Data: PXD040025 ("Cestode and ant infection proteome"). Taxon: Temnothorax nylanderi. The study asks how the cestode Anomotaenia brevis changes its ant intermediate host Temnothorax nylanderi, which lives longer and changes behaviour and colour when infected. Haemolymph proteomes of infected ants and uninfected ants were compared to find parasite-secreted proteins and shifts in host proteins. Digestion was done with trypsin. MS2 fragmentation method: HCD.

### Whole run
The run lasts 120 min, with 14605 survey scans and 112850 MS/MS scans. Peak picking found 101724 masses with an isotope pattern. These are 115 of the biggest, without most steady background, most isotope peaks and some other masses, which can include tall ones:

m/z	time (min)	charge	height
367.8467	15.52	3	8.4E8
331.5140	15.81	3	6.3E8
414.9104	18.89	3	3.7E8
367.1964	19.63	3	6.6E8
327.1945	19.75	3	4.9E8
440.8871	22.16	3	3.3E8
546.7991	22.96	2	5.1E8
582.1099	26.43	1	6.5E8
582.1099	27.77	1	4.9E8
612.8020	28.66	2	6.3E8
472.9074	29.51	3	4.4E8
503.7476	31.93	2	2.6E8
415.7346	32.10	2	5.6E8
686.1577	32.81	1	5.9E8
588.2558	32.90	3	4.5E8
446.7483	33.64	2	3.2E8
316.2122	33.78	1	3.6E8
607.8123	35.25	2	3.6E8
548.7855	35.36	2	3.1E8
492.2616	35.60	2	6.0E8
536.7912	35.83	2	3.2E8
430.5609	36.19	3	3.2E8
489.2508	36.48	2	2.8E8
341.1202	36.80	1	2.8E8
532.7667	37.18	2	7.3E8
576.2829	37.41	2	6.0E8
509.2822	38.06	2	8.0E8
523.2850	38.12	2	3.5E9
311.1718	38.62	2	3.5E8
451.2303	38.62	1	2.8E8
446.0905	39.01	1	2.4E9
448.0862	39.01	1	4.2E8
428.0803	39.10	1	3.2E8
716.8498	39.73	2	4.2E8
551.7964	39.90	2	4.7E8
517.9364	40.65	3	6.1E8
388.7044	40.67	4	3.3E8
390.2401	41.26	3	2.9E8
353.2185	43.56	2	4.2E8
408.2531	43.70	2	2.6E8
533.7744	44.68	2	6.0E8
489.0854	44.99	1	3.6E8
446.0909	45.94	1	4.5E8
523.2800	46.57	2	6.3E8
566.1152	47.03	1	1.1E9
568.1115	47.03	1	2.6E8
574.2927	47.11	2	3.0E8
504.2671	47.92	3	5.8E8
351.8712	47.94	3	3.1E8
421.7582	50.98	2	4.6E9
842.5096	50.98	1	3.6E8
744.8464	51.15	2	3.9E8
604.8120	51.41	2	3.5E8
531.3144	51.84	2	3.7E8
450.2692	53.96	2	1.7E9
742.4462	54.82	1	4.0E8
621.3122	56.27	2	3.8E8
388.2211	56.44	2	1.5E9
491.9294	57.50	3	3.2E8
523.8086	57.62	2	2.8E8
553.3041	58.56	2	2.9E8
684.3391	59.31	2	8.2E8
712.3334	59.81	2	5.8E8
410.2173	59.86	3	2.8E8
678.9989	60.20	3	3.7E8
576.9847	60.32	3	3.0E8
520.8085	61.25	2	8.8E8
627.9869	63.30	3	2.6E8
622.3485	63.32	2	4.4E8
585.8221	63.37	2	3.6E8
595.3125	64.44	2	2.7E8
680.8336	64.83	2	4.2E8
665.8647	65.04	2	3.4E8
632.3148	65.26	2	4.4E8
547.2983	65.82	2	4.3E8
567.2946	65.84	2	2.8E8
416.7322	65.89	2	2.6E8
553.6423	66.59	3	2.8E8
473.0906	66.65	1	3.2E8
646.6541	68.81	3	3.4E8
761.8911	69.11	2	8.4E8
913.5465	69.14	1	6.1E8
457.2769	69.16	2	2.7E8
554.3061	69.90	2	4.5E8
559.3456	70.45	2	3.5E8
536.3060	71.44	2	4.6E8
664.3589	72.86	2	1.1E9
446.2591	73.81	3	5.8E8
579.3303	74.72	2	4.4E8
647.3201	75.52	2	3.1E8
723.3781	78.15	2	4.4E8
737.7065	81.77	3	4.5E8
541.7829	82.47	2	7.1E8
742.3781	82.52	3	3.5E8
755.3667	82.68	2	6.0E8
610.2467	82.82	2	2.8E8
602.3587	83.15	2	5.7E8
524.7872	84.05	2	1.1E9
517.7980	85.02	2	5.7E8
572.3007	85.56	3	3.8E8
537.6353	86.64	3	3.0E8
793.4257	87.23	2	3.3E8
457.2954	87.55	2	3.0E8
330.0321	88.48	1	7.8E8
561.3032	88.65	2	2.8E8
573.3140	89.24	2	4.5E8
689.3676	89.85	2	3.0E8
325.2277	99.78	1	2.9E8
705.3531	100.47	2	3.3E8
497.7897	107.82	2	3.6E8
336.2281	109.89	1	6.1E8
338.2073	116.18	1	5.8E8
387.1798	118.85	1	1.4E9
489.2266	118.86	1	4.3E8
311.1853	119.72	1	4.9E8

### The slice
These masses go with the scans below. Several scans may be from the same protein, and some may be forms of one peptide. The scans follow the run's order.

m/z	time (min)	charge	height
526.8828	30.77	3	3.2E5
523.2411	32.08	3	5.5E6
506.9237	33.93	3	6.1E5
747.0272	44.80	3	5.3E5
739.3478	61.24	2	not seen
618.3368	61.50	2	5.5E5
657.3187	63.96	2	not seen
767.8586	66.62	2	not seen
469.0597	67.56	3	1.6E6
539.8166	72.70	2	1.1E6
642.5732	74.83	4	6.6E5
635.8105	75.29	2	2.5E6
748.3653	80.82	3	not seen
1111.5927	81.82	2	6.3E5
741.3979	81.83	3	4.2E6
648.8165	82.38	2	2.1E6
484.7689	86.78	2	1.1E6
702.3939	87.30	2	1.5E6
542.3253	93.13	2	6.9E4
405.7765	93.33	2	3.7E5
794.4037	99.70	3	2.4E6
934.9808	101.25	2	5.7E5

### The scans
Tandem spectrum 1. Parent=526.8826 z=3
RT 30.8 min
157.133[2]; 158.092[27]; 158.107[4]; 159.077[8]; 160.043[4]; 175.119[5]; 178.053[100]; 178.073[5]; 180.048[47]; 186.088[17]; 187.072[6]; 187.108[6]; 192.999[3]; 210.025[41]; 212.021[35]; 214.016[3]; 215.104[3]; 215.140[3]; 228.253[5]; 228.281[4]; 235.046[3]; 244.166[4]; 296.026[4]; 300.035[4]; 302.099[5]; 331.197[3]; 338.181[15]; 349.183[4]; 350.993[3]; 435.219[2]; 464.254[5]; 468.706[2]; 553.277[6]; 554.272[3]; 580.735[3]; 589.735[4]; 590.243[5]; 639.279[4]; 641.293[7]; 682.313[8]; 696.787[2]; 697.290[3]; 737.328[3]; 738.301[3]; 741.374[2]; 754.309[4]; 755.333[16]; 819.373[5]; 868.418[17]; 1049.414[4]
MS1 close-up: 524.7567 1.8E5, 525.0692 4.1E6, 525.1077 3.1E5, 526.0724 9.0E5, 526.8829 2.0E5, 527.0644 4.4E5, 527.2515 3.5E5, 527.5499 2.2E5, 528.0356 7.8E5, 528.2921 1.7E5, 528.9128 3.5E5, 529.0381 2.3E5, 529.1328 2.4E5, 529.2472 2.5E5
Ranking: {"ADDVEDDHEGFSSR": 0.99}
From: Eukaryotic translation initiation factor 4B-like isoform X1 (LOC112463722, A0A6J1QYQ8, Temnothorax curvispinosus)
Peak labels: [(158.09, "y1-NH3"), (682.31, "y6"), (159.08, "a2"), (553.28, "y5"), (187.07, "b2"), (819.37, "y7"), (175.12, "y1"), (302.10, "b3"), (1049.41, "y9"), (754.31, "y13²⁺"), (639.28, "y11²⁺"), (349.18, "y3"), (589.74, "y10²⁺"), (580.74, "y10-H2O²⁺"), (697.29, "y12²⁺ isotope"), (696.79, "y12²⁺")]

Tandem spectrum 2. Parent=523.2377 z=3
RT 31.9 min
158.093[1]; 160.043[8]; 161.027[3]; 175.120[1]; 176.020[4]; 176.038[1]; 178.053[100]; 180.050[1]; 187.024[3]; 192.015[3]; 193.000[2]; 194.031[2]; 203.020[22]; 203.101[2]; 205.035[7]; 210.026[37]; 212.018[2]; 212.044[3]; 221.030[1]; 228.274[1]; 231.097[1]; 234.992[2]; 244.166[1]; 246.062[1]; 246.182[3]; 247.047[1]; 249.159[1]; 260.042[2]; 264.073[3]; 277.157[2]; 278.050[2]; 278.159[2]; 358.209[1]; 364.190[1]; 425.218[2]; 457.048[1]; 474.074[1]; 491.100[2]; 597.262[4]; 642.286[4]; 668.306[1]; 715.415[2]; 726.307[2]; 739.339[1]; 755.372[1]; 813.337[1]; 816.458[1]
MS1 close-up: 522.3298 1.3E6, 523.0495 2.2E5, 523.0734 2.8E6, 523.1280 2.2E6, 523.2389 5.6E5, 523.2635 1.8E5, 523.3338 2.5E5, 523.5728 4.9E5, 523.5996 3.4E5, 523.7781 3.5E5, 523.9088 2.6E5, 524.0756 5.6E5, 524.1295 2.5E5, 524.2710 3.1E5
Ranking: {"SGPREDLSEGDSYR": 0.90}
From: Eukaryotic translation initiation factor 4B-like isoform X1 (LOC112463722, A0A6J1QYQ8, Temnothorax curvispinosus)
Peak labels: [(597.26, "y5"), (642.29, "b6"), (425.22, "y3"), (726.31, "y6"), (175.12, "y1"), (755.37, "b7"), (813.34, "y7"), (158.09, "y1-NH3")]

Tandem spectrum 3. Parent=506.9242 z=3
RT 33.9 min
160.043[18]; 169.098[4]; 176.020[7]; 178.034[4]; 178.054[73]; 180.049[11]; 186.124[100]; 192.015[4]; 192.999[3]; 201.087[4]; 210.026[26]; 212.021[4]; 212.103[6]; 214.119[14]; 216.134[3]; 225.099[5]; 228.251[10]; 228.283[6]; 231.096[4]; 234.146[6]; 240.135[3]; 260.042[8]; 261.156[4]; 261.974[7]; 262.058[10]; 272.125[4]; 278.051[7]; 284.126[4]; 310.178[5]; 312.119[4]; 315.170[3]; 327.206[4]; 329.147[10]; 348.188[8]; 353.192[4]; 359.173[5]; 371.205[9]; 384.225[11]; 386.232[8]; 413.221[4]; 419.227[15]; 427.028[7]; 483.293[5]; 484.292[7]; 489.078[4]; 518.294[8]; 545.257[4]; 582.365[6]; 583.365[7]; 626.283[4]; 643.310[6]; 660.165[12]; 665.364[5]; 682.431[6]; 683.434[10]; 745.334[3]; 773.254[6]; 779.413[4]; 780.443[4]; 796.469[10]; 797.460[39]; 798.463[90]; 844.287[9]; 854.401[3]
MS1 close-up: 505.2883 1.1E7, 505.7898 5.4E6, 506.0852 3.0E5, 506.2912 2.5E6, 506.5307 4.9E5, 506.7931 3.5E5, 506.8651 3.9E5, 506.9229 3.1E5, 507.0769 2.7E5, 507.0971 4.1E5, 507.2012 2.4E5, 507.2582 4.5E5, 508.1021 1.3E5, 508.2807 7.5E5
Ranking: {"AKDEQAPNFVASNK": 0.90}
From: Eukaryotic translation initiation factor 4B-like isoform X1 (LOC112463722, A0A6J1QYQ8, Temnothorax curvispinosus)
Peak labels: [(419.23, "y4"), (348.19, "y3"), (518.29, "y5"), (643.31, "b6"), (665.36, "y6"), (779.41, "y7"), (261.16, "y2"), (626.28, "b6-NH3"), (854.40, "b8"), (315.17, "b3")]

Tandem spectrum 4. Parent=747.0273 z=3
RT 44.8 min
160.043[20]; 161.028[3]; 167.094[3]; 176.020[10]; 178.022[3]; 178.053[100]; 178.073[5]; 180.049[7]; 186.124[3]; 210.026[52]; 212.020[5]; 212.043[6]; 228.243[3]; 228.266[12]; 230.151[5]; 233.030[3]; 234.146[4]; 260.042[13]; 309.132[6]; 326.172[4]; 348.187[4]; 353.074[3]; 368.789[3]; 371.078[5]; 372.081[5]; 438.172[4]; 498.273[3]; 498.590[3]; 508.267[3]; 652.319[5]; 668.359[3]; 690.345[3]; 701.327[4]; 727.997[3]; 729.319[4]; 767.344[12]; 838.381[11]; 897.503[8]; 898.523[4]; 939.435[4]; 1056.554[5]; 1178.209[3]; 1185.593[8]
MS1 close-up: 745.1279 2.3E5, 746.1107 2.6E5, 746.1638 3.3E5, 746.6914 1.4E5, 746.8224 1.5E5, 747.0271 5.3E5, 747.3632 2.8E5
Ranking: {"TKPVESIAAAEDSTADSTTESK isolated at M+1": 0.90}
From: Eukaryotic translation initiation factor 4B-like isoform X1 (LOC112463722, A0A6J1QYQ8, Temnothorax curvispinosus)
Peak labels: [(767.34, "y7"), (838.38, "y8"), (897.50, "b9"), (230.15, "b2"), (652.32, "y6"), (939.44, "y9"), (234.15, "y2")]

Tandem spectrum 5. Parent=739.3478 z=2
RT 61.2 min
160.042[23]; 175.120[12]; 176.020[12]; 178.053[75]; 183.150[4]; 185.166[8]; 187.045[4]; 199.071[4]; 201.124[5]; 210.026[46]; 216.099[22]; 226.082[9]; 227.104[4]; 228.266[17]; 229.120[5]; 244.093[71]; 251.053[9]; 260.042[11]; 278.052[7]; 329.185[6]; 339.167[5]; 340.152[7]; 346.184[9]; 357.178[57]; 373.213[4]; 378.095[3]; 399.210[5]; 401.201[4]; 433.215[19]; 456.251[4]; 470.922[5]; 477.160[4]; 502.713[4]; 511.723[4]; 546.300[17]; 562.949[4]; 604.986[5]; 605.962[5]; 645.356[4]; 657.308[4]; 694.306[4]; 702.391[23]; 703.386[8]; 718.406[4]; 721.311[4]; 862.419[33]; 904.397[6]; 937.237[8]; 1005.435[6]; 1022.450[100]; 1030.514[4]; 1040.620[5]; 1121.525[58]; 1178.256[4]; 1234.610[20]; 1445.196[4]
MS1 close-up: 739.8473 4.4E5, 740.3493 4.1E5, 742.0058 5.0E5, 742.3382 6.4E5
Ranking: {"NELVC[Carbamidomethyl]C[Carbamidomethyl]GVLSGNR": 0.99}
From: Cytoplasmic aconitate hydratase (DBV15_07505, A0A4S2JPB6, Temnothorax longispinosus)
Peak labels: [(1022.45, "y9"), (244.09, "b2"), (1121.53, "y10"), (357.18, "b3"), (862.42, "y8"), (702.39, "y7"), (216.10, "a2"), (1234.61, "y11"), (433.22, "y4"), (546.30, "y5"), (175.12, "y1"), (346.18, "y3"), (226.08, "b2-H2O"), (340.15, "b3-NH3"), (1005.44, "y9-NH3"), (329.19, "a3"), (201.12, "int LS"), (339.17, "b3-H2O"), (456.25, "b4"), (511.72, "y9²⁺"), (477.16, "int VC[Carbamidomethyl]C[Carbamidomethyl]G")]

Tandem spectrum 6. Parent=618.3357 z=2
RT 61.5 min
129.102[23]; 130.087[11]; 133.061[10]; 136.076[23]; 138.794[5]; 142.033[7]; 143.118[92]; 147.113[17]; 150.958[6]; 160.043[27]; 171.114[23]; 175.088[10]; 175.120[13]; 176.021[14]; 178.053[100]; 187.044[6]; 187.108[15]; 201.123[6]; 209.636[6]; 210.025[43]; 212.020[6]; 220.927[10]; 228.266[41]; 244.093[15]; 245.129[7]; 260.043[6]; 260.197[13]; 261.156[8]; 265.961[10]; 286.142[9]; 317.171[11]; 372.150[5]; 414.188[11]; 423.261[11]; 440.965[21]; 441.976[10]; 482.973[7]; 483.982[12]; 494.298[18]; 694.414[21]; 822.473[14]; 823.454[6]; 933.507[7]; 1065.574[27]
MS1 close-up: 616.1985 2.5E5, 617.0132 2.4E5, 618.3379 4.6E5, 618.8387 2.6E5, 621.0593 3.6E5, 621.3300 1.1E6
Ranking: {"AVDQQSLAYLK": 0.99}
From: Cytoplasmic aconitate hydratase (DBV15_07505, A0A4S2JPB6, Temnothorax longispinosus)
Peak labels: [(143.12, "a2"), (129.10, "y1-H2O"), (171.11, "b2"), (136.08, "imm Y"), (694.41, "y6"), (494.30, "y4"), (147.11, "y1"), (822.47, "y7"), (260.20, "y2"), (130.09, "y1-NH3"), (423.26, "y3"), (286.14, "b3"), (933.51, "y8-NH3"), (372.15, "int DQQ")]

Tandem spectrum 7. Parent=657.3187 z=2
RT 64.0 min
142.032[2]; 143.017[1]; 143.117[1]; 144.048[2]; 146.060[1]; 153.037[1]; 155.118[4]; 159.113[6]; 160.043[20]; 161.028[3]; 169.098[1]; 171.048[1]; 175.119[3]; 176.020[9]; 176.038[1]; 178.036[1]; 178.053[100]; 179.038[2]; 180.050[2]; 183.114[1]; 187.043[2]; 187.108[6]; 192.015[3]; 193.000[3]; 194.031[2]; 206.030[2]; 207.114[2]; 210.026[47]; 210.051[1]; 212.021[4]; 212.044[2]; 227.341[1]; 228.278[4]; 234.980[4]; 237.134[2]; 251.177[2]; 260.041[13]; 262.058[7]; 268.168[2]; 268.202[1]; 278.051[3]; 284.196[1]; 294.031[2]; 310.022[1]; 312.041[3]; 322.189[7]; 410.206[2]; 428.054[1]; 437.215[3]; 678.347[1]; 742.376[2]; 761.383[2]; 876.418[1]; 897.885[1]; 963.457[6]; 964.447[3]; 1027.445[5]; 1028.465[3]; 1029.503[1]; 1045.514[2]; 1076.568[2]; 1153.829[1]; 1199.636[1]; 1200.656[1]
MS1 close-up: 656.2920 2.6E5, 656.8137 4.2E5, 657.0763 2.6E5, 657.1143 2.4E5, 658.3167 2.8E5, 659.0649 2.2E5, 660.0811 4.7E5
Ranking: {"VSVSDM[Oxidation]QIDFR isolated at M+1": 0.70}
From: Cytoplasmic aconitate hydratase (DBV15_07505, A0A4S2JPB6, Temnothorax longispinosus), if the peptide is right
Peak labels: [(322.19, "y2"), (187.11, "b2"), (963.46, "y8-CH4SO"), (159.11, "a2"), (1027.45, "y8"), (175.12, "y1"), (437.22, "y3"), (268.17, "b3-H2O"), (678.35, "y5"), (876.42, "b8"), (169.10, "b2-H2O")]

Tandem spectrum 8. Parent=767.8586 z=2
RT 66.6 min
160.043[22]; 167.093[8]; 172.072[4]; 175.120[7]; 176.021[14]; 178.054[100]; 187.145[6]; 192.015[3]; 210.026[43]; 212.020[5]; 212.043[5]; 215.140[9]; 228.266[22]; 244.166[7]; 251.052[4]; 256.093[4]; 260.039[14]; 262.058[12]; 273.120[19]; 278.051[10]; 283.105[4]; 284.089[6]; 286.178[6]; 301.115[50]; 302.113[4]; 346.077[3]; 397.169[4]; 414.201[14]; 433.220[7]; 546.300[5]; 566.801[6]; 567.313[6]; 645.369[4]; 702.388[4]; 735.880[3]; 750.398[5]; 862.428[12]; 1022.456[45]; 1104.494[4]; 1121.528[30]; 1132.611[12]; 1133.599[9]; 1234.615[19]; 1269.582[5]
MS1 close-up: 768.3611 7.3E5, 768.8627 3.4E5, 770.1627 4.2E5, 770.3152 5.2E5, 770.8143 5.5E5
Against scan 5, the neutral mass is about 57.02 Da heavier. The peaks in common include that scan's y1, y4, y5, y7, y8, y9, y10 and y11. Moved by the same mass: scan 5's b2 to 301.12, b3 to 414.20.
Ranking: {"[Carbamidomethyl]-NELVC[Carbamidomethyl]C[Carbamidomethyl]GVLSGNR": 0.75, "NE[Carbamidomethyl]LVC[Carbamidomethyl]C[Carbamidomethyl]GVLSGNR": 0.05}
The site of the modification is ambiguous.
From: Cytoplasmic aconitate hydratase (DBV15_07505, A0A4S2JPB6, Temnothorax longispinosus)
Peak labels for the first candidate: [(301.12, "b2"), (1022.46, "y9"), (1121.53, "y10"), (273.12, "a2"), (1234.62, "y11"), (414.20, "b3"), (862.43, "y8"), (175.12, "y1"), (433.22, "y4"), (284.09, "b2-NH3"), (546.30, "y5"), (283.11, "b2-H2O"), (702.39, "y7"), (172.07, "b1"), (645.37, "y6"), (1104.49, "y10-NH3"), (397.17, "b3-NH3")]

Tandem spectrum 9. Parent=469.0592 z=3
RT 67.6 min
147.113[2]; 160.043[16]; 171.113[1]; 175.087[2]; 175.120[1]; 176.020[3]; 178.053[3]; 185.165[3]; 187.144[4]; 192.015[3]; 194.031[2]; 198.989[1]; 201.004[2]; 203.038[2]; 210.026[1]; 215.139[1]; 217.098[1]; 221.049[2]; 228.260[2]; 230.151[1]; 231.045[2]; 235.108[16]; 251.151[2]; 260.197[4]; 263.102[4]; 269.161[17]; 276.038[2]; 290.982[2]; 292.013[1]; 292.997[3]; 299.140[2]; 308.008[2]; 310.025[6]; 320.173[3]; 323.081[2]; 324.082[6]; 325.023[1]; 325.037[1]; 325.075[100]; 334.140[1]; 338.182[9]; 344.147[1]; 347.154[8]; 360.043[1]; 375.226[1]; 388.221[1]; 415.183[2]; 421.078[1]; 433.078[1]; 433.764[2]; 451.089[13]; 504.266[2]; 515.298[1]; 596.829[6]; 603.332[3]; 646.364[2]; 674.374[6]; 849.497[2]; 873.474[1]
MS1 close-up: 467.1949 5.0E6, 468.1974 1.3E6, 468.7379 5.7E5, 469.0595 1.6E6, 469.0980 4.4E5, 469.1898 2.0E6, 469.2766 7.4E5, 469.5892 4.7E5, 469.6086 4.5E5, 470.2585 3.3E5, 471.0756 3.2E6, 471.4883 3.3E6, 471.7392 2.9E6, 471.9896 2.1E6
Ranking: unknown

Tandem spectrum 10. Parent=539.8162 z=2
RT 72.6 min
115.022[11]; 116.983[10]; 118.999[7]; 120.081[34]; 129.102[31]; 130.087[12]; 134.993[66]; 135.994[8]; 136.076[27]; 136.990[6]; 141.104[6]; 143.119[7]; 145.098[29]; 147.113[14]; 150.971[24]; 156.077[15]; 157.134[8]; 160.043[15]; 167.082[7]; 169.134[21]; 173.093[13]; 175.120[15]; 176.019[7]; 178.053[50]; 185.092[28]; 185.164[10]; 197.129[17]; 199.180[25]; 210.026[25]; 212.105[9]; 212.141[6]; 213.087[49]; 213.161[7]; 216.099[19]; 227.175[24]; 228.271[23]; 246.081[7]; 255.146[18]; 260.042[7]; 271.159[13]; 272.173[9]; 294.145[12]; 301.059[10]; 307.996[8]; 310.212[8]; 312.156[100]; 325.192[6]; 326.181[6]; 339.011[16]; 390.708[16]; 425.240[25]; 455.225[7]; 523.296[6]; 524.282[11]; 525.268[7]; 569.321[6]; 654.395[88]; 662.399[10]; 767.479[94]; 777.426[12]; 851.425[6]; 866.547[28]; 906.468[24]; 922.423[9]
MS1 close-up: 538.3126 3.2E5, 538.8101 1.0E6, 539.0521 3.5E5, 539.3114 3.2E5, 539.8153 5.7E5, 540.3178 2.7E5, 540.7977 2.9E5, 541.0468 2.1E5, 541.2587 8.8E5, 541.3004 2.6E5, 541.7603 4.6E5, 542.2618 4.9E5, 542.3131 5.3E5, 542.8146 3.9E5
Ranking: {"DPVILPTAPR": 0.99}
From: Eukaryotic translation initiation factor 4B-like isoform X1 (LOC112463722, A0A6J1QYQ8, Temnothorax curvispinosus)
Peak labels: [(312.16, "b3"), (767.48, "y7"), (654.40, "y6"), (213.09, "b2"), (185.09, "a2"), (866.55, "y8"), (425.24, "b4"), (255.15, "y2-NH3"), (175.12, "y1"), (271.16, "y5²⁺"), (294.15, "b3-H2O"), (524.28, "y5-NH3"), (272.17, "y2"), (310.21, "int PVI"), (523.30, "y5-H2O"), (326.18, "y3-NH3")]

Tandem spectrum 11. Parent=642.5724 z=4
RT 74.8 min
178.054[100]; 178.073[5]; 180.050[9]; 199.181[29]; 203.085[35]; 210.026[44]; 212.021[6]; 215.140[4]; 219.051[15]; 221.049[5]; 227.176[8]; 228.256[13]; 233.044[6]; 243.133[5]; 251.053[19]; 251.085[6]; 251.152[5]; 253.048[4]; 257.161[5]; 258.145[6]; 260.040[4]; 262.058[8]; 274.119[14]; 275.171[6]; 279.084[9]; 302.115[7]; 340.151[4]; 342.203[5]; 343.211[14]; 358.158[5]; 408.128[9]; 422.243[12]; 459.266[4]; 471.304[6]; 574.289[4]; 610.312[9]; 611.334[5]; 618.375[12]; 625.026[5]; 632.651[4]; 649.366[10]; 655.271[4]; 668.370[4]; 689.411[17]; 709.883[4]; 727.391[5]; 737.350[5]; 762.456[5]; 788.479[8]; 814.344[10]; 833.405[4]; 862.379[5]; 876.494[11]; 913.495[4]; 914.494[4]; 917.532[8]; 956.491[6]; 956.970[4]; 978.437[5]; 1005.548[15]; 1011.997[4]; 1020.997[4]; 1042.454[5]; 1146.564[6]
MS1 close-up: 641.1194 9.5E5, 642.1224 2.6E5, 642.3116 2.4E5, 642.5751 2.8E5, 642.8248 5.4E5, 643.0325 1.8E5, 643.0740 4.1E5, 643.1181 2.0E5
Ranking: {"ILDWENNQTHQDGVEVAFKPAR": 0.90}
From: Cytoplasmic aconitate hydratase (DBV15_07505, A0A4S2JPB6, Temnothorax longispinosus)
Peak labels: [(199.18, "a2"), (689.41, "y6"), (343.21, "y3"), (618.38, "y5"), (917.53, "y8"), (227.18, "b2"), (788.48, "y7"), (471.30, "y4"), (727.39, "y13²⁺"), (342.20, "b3"), (1012.00, "y18-NH3²⁺"), (459.27, "y8²⁺")]
Apparently also in the isolation window: M[Oxidation]MENINLFQK, charge 2, m/z 642.31; its peaks: y2 275.17, b2 279.08, b3 408.13, y3 422.24, y5 649.37, y6 762.46, b7 862.38, y7 876.49

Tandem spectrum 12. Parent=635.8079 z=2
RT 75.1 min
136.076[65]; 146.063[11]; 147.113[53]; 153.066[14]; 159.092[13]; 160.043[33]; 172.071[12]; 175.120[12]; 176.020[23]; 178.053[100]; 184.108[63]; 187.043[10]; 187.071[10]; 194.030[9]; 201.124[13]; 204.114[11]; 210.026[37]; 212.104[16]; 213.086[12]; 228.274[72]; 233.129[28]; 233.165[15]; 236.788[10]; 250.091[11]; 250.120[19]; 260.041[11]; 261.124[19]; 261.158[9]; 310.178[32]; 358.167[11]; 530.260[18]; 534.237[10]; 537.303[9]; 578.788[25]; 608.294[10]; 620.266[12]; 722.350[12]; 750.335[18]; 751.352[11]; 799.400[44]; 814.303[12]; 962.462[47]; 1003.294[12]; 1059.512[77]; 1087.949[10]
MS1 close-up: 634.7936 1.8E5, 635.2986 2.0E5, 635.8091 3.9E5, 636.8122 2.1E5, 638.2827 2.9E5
Ranking: {"NPPYFDNLYK": 0.99}
From: Cytoplasmic aconitate hydratase (DBV15_07505, A0A4S2JPB6, Temnothorax longispinosus)
Peak labels: [(1059.51, "y8"), (136.08, "imm Y"), (184.11, "a2"), (147.11, "y1"), (962.46, "y7"), (799.40, "y6"), (310.18, "y2"), (233.13, "int PY-CO"), (578.79, "y9²⁺"), (261.12, "int PY"), (530.26, "y8²⁺"), (212.10, "b2"), (537.30, "y4")]

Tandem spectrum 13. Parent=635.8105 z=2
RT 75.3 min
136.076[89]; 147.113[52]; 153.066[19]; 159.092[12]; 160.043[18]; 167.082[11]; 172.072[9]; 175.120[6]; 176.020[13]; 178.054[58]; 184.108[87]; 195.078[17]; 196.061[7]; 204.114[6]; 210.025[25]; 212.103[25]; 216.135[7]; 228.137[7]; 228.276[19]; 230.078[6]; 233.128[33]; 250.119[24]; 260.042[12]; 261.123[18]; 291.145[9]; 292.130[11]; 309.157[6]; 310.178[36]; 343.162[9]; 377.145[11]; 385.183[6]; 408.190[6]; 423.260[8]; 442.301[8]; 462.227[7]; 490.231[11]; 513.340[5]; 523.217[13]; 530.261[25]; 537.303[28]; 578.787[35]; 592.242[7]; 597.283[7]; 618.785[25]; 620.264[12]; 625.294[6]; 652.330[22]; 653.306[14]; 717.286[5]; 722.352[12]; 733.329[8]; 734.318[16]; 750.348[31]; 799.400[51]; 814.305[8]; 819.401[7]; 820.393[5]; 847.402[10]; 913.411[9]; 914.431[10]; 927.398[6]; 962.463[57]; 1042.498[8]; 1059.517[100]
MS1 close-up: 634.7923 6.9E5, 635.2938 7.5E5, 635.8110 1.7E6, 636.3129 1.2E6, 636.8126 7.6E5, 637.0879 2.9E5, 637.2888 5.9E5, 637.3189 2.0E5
The same precursor as scan 12 and at about the same time. Shared peaks include that scan's y1, y2, y4, y6, y7, y8, y8²⁺ and y9²⁺.
Ranking: {"NPPYFDNLYK": 0.99}
From: Cytoplasmic aconitate hydratase (DBV15_07505, A0A4S2JPB6, Temnothorax longispinosus)
Peak labels: [(1059.52, "y8"), (136.08, "imm Y"), (184.11, "a2"), (962.46, "y7"), (147.11, "y1"), (799.40, "y6"), (310.18, "y2"), (578.79, "y9²⁺"), (233.13, "int PY-CO"), (750.35, "int PYFDNL"), (537.30, "y4"), (530.26, "y8²⁺"), (212.10, "b2"), (652.33, "y5"), (261.12, "int PY"), (195.08, "b2-NH3"), (734.32, "b6"), (523.22, "int PYFD"), (292.13, "b3-NH3"), (377.15, "int FDN"), (490.23, "int FDNL"), (343.16, "int DNL"), (291.15, "b3-H2O"), (423.26, "y3"), (1042.50, "y8-NH3"), (309.16, "b3"), (408.19, "int PYF"), (230.08, "int DN"), (717.29, "b6-NH3")]

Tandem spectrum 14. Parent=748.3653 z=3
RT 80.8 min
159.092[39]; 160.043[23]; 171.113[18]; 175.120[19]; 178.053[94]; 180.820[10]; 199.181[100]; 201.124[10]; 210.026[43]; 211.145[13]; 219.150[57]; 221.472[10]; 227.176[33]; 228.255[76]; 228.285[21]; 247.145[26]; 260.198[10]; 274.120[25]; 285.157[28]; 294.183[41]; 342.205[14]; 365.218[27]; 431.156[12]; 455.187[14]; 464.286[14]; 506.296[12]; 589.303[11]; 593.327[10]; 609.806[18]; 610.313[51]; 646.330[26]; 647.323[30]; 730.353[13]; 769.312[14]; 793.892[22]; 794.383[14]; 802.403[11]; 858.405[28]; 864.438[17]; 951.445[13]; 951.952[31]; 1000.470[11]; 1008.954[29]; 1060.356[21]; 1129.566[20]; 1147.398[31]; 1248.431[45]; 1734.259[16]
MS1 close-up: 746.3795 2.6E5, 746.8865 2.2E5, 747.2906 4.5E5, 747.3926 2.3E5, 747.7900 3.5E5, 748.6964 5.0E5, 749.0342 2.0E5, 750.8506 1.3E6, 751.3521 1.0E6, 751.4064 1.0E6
Against scan 11, the neutral mass is about 324.19 Da lighter. Recurring here: that scan's b2 and b3. Shifted by that mass: scan 11's y5 to 294.18 (y2 here), y6 to 365.22 (y3 here), y7 to 464.29 (y4 here).
Ranking: {"ILDWENNQTHQDGVEVAFK": 0.99}
From: Cytoplasmic aconitate hydratase (DBV15_07505, A0A4S2JPB6, Temnothorax longispinosus)
Peak labels: [(199.18, "a2"), (294.18, "y2"), (159.09, "imm W"), (227.18, "b2"), (1008.95, "y17²⁺"), (858.41, "y15²⁺"), (365.22, "y3"), (793.89, "y14²⁺"), (1129.57, "y10"), (864.44, "y8"), (342.21, "b3"), (464.29, "y4"), (951.45, "y16²⁺"), (431.16, "int DWE"), (593.33, "y5")]

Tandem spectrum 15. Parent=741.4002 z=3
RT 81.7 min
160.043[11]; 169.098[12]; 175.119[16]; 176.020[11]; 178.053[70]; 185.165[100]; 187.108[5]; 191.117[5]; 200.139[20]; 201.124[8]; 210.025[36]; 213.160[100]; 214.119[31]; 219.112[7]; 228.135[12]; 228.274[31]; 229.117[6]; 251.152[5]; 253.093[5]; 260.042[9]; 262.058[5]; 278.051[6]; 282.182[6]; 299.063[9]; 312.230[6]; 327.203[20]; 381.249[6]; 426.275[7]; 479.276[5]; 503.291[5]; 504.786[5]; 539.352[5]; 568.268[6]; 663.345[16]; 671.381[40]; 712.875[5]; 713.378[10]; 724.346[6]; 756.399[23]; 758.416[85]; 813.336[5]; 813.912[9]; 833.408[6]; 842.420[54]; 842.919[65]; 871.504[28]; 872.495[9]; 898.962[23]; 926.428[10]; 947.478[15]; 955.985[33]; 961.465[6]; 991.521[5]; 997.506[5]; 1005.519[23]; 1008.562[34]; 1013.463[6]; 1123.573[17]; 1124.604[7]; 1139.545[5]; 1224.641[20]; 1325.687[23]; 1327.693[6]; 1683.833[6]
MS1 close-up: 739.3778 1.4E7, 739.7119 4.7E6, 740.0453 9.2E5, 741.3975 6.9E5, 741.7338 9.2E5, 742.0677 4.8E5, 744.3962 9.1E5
Ranking: {"VLVNLGDSVTTDHISPAGSIAR": 0.99}
From: Cytoplasmic aconitate hydratase (DBV15_07505, A0A4S2JPB6, Temnothorax longispinosus)
Peak labels: [(213.16, "b2"), (185.17, "a2"), (758.42, "y8"), (842.92, "y17²⁺ isotope"), (842.42, "y17²⁺"), (671.38, "y7"), (1008.56, "y10"), (955.99, "y19²⁺"), (214.12, "int VN"), (871.50, "y9"), (1325.69, "y13"), (898.96, "y18²⁺"), (756.40, "y15²⁺"), (1005.52, "y20²⁺"), (1224.64, "y12"), (327.20, "int LVN"), (200.14, "int NL-CO"), (1123.57, "y11"), (663.35, "y13²⁺"), (175.12, "y1"), (947.48, "y19-NH3²⁺"), (228.14, "int NL"), (169.10, "int PA"), (813.91, "y16²⁺"), (201.12, "int VT"), (426.28, "b4"), (833.41, "y17-H2O²⁺"), (1683.83, "y17"), (312.23, "b3"), (187.11, "int SV"), (251.15, "int HI"), (712.88, "y14²⁺"), (504.79, "y10²⁺"), (991.52, "y10-NH3"), (503.29, "y5"), (539.35, "b5"), (253.09, "int DH")]

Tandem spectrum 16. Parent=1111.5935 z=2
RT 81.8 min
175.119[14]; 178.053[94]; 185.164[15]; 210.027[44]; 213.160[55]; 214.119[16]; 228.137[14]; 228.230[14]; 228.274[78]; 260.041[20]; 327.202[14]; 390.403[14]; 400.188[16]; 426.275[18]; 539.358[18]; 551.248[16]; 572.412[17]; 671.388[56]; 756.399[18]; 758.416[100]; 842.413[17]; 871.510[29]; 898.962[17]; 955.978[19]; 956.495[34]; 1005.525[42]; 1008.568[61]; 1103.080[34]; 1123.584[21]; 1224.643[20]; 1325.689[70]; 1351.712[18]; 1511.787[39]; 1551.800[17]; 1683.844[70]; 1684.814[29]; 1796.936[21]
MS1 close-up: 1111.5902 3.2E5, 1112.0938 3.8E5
Same neutral mass as scan 15, in a different charge state and at about the same time. The peaks in common include that scan's y12, y13, y15²⁺, y17, y17²⁺, y18²⁺, y19²⁺ and y20²⁺.
Ranking: {"VLVNLGDSVTTDHISPAGSIAR": 0.99}
From: Cytoplasmic aconitate hydratase (DBV15_07505, A0A4S2JPB6, Temnothorax longispinosus)
Peak labels: [(758.42, "y8"), (1683.84, "y17"), (1325.69, "y13"), (1008.57, "y10"), (671.39, "y7"), (213.16, "b2"), (1005.53, "y20²⁺"), (1511.79, "y15"), (1103.08, "precursor-NH3²⁺"), (871.51, "y9"), (1796.94, "y18"), (1123.58, "y11"), (1224.64, "y12"), (955.98, "y19²⁺"), (539.36, "b5"), (756.40, "y15²⁺"), (1351.71, "b13"), (426.28, "b4"), (1551.80, "b15"), (898.96, "y18²⁺"), (842.41, "y17²⁺"), (214.12, "int VN"), (400.19, "int NLGD"), (185.16, "a2"), (228.14, "int NL"), (175.12, "y1")]

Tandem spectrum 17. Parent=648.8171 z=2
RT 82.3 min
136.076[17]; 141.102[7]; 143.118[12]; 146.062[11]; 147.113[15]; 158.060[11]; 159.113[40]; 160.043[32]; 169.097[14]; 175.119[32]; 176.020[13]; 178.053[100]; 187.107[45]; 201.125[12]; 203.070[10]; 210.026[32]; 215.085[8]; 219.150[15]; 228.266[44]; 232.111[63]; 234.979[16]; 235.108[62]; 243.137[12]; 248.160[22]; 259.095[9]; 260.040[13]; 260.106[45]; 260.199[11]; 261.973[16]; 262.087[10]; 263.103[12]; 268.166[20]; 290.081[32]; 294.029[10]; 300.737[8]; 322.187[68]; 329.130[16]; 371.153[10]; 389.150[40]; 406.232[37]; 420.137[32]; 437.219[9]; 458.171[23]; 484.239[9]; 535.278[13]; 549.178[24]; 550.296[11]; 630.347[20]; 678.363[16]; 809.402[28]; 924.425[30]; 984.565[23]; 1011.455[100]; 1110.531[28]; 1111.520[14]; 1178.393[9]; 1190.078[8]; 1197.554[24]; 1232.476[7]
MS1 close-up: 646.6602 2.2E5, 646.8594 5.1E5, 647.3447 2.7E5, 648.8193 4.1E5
Ranking: {"VSVSDMQIDFR": 0.99}
From: Cytoplasmic aconitate hydratase (DBV15_07505, A0A4S2JPB6, Temnothorax longispinosus)
Peak labels: [(1011.46, "y8"), (322.19, "y2"), (187.11, "b2"), (159.11, "a2"), (175.12, "y1"), (924.43, "y7"), (1110.53, "y9"), (809.40, "y6"), (1197.55, "y10"), (268.17, "b3-H2O"), (678.36, "y5"), (169.10, "b2-H2O"), (550.30, "y4"), (437.22, "y3")]

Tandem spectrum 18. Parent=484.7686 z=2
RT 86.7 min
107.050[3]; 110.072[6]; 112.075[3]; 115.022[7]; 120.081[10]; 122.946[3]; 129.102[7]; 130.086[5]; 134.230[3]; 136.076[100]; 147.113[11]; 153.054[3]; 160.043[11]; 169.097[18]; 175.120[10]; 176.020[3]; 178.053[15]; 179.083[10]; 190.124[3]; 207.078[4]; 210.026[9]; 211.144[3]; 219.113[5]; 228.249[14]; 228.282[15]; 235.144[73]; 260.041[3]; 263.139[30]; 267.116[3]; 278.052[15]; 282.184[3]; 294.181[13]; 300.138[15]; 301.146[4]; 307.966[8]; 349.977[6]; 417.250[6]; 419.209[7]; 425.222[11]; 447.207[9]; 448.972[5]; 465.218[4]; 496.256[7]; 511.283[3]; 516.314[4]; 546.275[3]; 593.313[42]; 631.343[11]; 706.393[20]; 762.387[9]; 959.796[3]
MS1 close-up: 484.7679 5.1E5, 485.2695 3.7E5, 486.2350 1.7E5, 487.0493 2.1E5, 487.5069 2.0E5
Ranking: {"YVIPAMFK": 0.99}
From: Cytoplasmic aconitate hydratase (DBV15_07505, A0A4S2JPB6, Temnothorax longispinosus)
Peak labels: [(136.08, "imm Y"), (235.14, "a2"), (593.31, "y5"), (263.14, "b2"), (706.39, "y6"), (169.10, "int PA"), (300.14, "int PAM"), (294.18, "y2"), (147.11, "y1"), (425.22, "y3"), (120.08, "imm F"), (447.21, "int PAMF"), (129.10, "y1-H2O"), (496.26, "y4"), (130.09, "y1-NH3"), (282.18, "int IPA"), (211.14, "int IP")]

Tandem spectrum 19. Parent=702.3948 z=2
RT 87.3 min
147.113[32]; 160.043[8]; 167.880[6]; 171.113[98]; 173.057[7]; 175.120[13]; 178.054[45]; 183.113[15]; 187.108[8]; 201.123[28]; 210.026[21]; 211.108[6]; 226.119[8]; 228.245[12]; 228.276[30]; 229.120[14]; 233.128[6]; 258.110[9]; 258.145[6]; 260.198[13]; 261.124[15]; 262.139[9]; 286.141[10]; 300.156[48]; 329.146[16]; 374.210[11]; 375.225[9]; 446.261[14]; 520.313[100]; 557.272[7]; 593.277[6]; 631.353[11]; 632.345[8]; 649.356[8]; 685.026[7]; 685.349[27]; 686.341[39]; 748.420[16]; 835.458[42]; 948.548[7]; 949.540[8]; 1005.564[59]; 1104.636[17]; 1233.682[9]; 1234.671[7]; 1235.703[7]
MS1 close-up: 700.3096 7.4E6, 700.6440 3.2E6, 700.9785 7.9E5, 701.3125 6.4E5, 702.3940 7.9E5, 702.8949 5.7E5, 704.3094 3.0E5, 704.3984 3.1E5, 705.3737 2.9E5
Ranking: {"AVEVGLSVEPYIK": 0.99}
From: Cytoplasmic aconitate hydratase (DBV15_07505, A0A4S2JPB6, Temnothorax longispinosus)
Peak labels: [(520.31, "y4"), (171.11, "b2"), (1005.56, "y9"), (300.16, "b3"), (835.46, "y7"), (147.11, "y1"), (201.12, "int LS"), (1104.64, "y10"), (748.42, "y6"), (261.12, "int PY"), (183.11, "int LS-H2O"), (229.12, "int VE"), (260.20, "y2"), (374.21, "int PYI"), (631.35, "y5-H2O"), (286.14, "int EVG"), (1233.68, "y11"), (649.36, "y5"), (187.11, "int SV"), (948.55, "y8"), (258.15, "int GLS"), (233.13, "int PY-CO"), (211.11, "int VE-H2O")]

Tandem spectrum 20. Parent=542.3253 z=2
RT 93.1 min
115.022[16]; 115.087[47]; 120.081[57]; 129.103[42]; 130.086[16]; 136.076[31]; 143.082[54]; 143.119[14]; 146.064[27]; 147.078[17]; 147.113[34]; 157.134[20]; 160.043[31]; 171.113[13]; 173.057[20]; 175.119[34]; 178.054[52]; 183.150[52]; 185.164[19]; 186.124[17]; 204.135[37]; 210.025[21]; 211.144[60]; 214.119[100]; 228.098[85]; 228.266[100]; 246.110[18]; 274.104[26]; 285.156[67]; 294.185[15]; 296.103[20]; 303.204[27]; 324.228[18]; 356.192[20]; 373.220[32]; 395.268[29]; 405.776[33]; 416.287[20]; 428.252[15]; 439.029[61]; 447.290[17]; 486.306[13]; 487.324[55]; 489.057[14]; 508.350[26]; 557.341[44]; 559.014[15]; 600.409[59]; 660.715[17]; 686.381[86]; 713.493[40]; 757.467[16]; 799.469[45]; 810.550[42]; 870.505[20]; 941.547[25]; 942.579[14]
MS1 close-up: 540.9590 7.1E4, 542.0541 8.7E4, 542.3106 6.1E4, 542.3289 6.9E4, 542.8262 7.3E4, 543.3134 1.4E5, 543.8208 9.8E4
Ranking: {"DGTPLIALVGK": 0.99}
From: Cytoplasmic aconitate hydratase (DBV15_07505, A0A4S2JPB6, Temnothorax longispinosus)
Peak labels: [(600.41, "y6"), (487.32, "y5"), (129.10, "y1-H2O"), (810.55, "y8"), (713.49, "y7"), (204.14, "y2"), (147.11, "y1"), (405.78, "y8²⁺"), (395.27, "int PLIA"), (303.20, "y3"), (274.10, "b3"), (508.35, "int PLIAL"), (173.06, "b2"), (416.29, "y4"), (246.11, "a3"), (324.23, "int PLI"), (186.12, "y2-H2O"), (447.29, "y9-H2O²⁺"), (130.09, "y1-NH3")]

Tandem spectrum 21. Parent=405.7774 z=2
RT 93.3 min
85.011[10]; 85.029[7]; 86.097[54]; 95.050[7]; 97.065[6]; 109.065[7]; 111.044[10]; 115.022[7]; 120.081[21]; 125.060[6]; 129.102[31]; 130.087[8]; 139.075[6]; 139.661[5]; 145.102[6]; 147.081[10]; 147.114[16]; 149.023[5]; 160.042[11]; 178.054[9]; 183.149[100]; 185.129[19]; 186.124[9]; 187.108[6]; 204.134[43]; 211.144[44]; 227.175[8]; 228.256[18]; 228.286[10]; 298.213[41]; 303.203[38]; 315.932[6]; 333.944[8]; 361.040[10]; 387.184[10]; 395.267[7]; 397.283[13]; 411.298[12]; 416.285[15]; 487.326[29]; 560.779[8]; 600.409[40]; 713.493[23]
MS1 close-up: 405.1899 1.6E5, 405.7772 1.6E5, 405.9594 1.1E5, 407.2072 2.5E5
Compared with scan 20, the neutral mass is about 273.10 Da lighter. Recurring here: scan 20's y1, y2, y3, y4, y5, y6 and y7.
Ranking: {"PLIALVGK": 0.99}
From: Cytoplasmic aconitate hydratase (DBV15_07505, A0A4S2JPB6, Temnothorax longispinosus)
Peak labels: [(183.15, "a2"), (86.10, "imm L/I"), (211.14, "b2"), (204.13, "y2"), (298.21, "int LIA"), (600.41, "y6"), (303.20, "y3"), (129.10, "y1-H2O"), (487.33, "y5"), (713.49, "y7"), (185.13, "int IA"), (147.11, "y1"), (416.29, "y4"), (397.28, "int IALV"), (411.30, "int LIAL"), (186.12, "y2-H2O"), (227.18, "int LI"), (130.09, "y1-NH3"), (395.27, "b4"), (187.11, "y2-NH3")]

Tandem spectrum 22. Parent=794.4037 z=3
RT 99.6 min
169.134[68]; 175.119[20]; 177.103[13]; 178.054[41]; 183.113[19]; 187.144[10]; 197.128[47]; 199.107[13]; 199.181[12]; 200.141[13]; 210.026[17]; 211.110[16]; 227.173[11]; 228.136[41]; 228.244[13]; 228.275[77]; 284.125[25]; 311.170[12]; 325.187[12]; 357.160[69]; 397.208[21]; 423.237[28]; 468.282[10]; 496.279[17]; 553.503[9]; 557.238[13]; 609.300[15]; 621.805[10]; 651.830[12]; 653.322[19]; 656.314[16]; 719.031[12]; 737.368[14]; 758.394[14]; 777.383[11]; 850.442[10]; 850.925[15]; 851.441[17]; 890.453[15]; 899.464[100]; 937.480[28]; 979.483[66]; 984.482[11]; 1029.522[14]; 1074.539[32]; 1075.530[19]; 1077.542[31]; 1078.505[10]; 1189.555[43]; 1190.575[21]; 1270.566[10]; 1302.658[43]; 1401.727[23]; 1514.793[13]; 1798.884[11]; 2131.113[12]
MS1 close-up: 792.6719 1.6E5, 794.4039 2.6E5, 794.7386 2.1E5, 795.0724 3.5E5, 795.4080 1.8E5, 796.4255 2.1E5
Ranking: {"INPVC[Carbamidomethyl]PADLVIDHSIQADFTR": 0.99}
From: Cytoplasmic aconitate hydratase (DBV15_07505, A0A4S2JPB6, Temnothorax longispinosus)
Peak labels: [(899.46, "y16²⁺"), (357.16, "int PVC[Carbamidomethyl]"), (169.13, "int PV-CO"), (979.48, "y17²⁺"), (197.13, "int PV"), (1302.66, "y11"), (1189.56, "y10"), (228.14, "b2"), (1074.54, "y9"), (1077.54, "y19²⁺"), (423.24, "y3"), (937.48, "y8"), (284.13, "int PAD"), (1401.73, "y12"), (397.21, "int PADL"), (175.12, "y1"), (496.28, "int PADLV"), (211.11, "b2-NH3"), (850.93, "y15²⁺"), (890.45, "y16-H2O²⁺"), (609.30, "y5"), (737.37, "y6"), (200.14, "a2"), (1514.79, "y13"), (651.83, "y11²⁺"), (325.19, "b3"), (850.44, "y7")]

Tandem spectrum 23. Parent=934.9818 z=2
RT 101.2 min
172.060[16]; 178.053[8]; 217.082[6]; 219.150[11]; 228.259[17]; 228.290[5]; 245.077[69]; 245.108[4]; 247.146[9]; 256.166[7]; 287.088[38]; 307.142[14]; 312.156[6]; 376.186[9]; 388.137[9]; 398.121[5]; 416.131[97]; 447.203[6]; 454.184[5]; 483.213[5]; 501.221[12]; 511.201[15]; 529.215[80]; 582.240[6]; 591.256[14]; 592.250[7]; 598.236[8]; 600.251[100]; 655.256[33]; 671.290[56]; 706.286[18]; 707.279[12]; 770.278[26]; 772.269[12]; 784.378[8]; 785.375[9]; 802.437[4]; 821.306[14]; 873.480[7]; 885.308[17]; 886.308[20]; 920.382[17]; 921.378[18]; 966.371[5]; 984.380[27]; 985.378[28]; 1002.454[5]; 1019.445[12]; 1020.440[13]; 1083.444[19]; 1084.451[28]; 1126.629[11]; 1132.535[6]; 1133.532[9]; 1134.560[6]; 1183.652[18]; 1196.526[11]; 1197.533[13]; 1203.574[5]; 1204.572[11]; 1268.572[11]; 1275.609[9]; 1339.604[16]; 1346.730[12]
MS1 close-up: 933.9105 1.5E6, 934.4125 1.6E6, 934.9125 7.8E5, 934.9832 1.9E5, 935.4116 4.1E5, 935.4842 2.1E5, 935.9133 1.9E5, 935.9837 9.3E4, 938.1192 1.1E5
Ranking: {"FVEFYGPGVAQLSIADR": 0.90}
From: Cytoplasmic aconitate hydratase (DBV15_07505, A0A4S2JPB6, Temnothorax longispinosus)
Peak labels: [(1183.65, "y12"), (1346.73, "y13"), (1126.63, "y11"), (219.15, "a2"), (376.19, "b3"), (247.15, "b2"), (873.48, "y8"), (802.44, "y7")]

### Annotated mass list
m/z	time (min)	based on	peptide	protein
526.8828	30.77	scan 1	ADDVEDDHEGFSSR	Eukaryotic translation initiation factor 4B-like isoform X1 (A0A6J1QYQ8)
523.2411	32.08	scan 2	SGPREDLSEGDSYR	Eukaryotic translation initiation factor 4B-like isoform X1 (A0A6J1QYQ8)
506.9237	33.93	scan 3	AKDEQAPNFVASNK	Eukaryotic translation initiation factor 4B-like isoform X1 (A0A6J1QYQ8)
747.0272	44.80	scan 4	TKPVESIAAAEDSTADSTTESK isolated at M+1	Eukaryotic translation initiation factor 4B-like isoform X1 (A0A6J1QYQ8)
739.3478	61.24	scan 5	NELVC[Carbamidomethyl]C[Carbamidomethyl]GVLSGNR	Cytoplasmic aconitate hydratase (A0A4S2JPB6)
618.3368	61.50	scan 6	AVDQQSLAYLK	Cytoplasmic aconitate hydratase (A0A4S2JPB6)
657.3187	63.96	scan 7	VSVSDM[Oxidation]QIDFR isolated at M+1 (uncertain)	Cytoplasmic aconitate hydratase (A0A4S2JPB6), if the peptide is right
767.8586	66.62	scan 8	[Carbamidomethyl]-NELVC[Carbamidomethyl]C[Carbamidomethyl]GVLSGNR (site uncertain)	Cytoplasmic aconitate hydratase (A0A4S2JPB6)
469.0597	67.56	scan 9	unlabelled	-
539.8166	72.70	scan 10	DPVILPTAPR	Eukaryotic translation initiation factor 4B-like isoform X1 (A0A6J1QYQ8)
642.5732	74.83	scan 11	ILDWENNQTHQDGVEVAFKPAR	Cytoplasmic aconitate hydratase (A0A4S2JPB6)
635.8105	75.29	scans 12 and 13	NPPYFDNLYK	Cytoplasmic aconitate hydratase (A0A4S2JPB6)
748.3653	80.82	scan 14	ILDWENNQTHQDGVEVAFK	Cytoplasmic aconitate hydratase (A0A4S2JPB6)
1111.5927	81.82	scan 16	VLVNLGDSVTTDHISPAGSIAR	Cytoplasmic aconitate hydratase (A0A4S2JPB6)
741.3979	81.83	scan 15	VLVNLGDSVTTDHISPAGSIAR	Cytoplasmic aconitate hydratase (A0A4S2JPB6)
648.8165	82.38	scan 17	VSVSDMQIDFR	Cytoplasmic aconitate hydratase (A0A4S2JPB6)
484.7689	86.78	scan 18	YVIPAMFK	Cytoplasmic aconitate hydratase (A0A4S2JPB6)
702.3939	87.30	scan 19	AVEVGLSVEPYIK	Cytoplasmic aconitate hydratase (A0A4S2JPB6)
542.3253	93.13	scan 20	DGTPLIALVGK	Cytoplasmic aconitate hydratase (A0A4S2JPB6)
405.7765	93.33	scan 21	PLIALVGK	Cytoplasmic aconitate hydratase (A0A4S2JPB6)
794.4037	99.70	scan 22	INPVC[Carbamidomethyl]PADLVIDHSIQADFTR	Cytoplasmic aconitate hydratase (A0A4S2JPB6)
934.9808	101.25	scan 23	FVEFYGPGVAQLSIADR	Cytoplasmic aconitate hydratase (A0A4S2JPB6)

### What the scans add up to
- Scans 1, 2, 3, 4 and 10: 5 peptides of Eukaryotic translation initiation factor 4B-like isoform X1 (LOC112463722, A0A6J1QYQ8, Temnothorax curvispinosus). These scans cover residues 40-53, 57-66, 189-202, 344-365 and 546-559 of its 574 residues.
- Scans 5, 6, 8, 11, 12, 13, 14, 15, 16, 17, 18, 19, 20, 21, 22 and 23: 13 peptides of Cytoplasmic aconitate hydratase (DBV15_07505, A0A4S2JPB6, Temnothorax longispinosus). These scans cover residues 64-85, 117-137, 280-296, 314-324, 383-393, 459-471, 527-539, 606-613, 648-657, 670-691 and 765-775 of its 885 residues. Scan 7 may belong here too.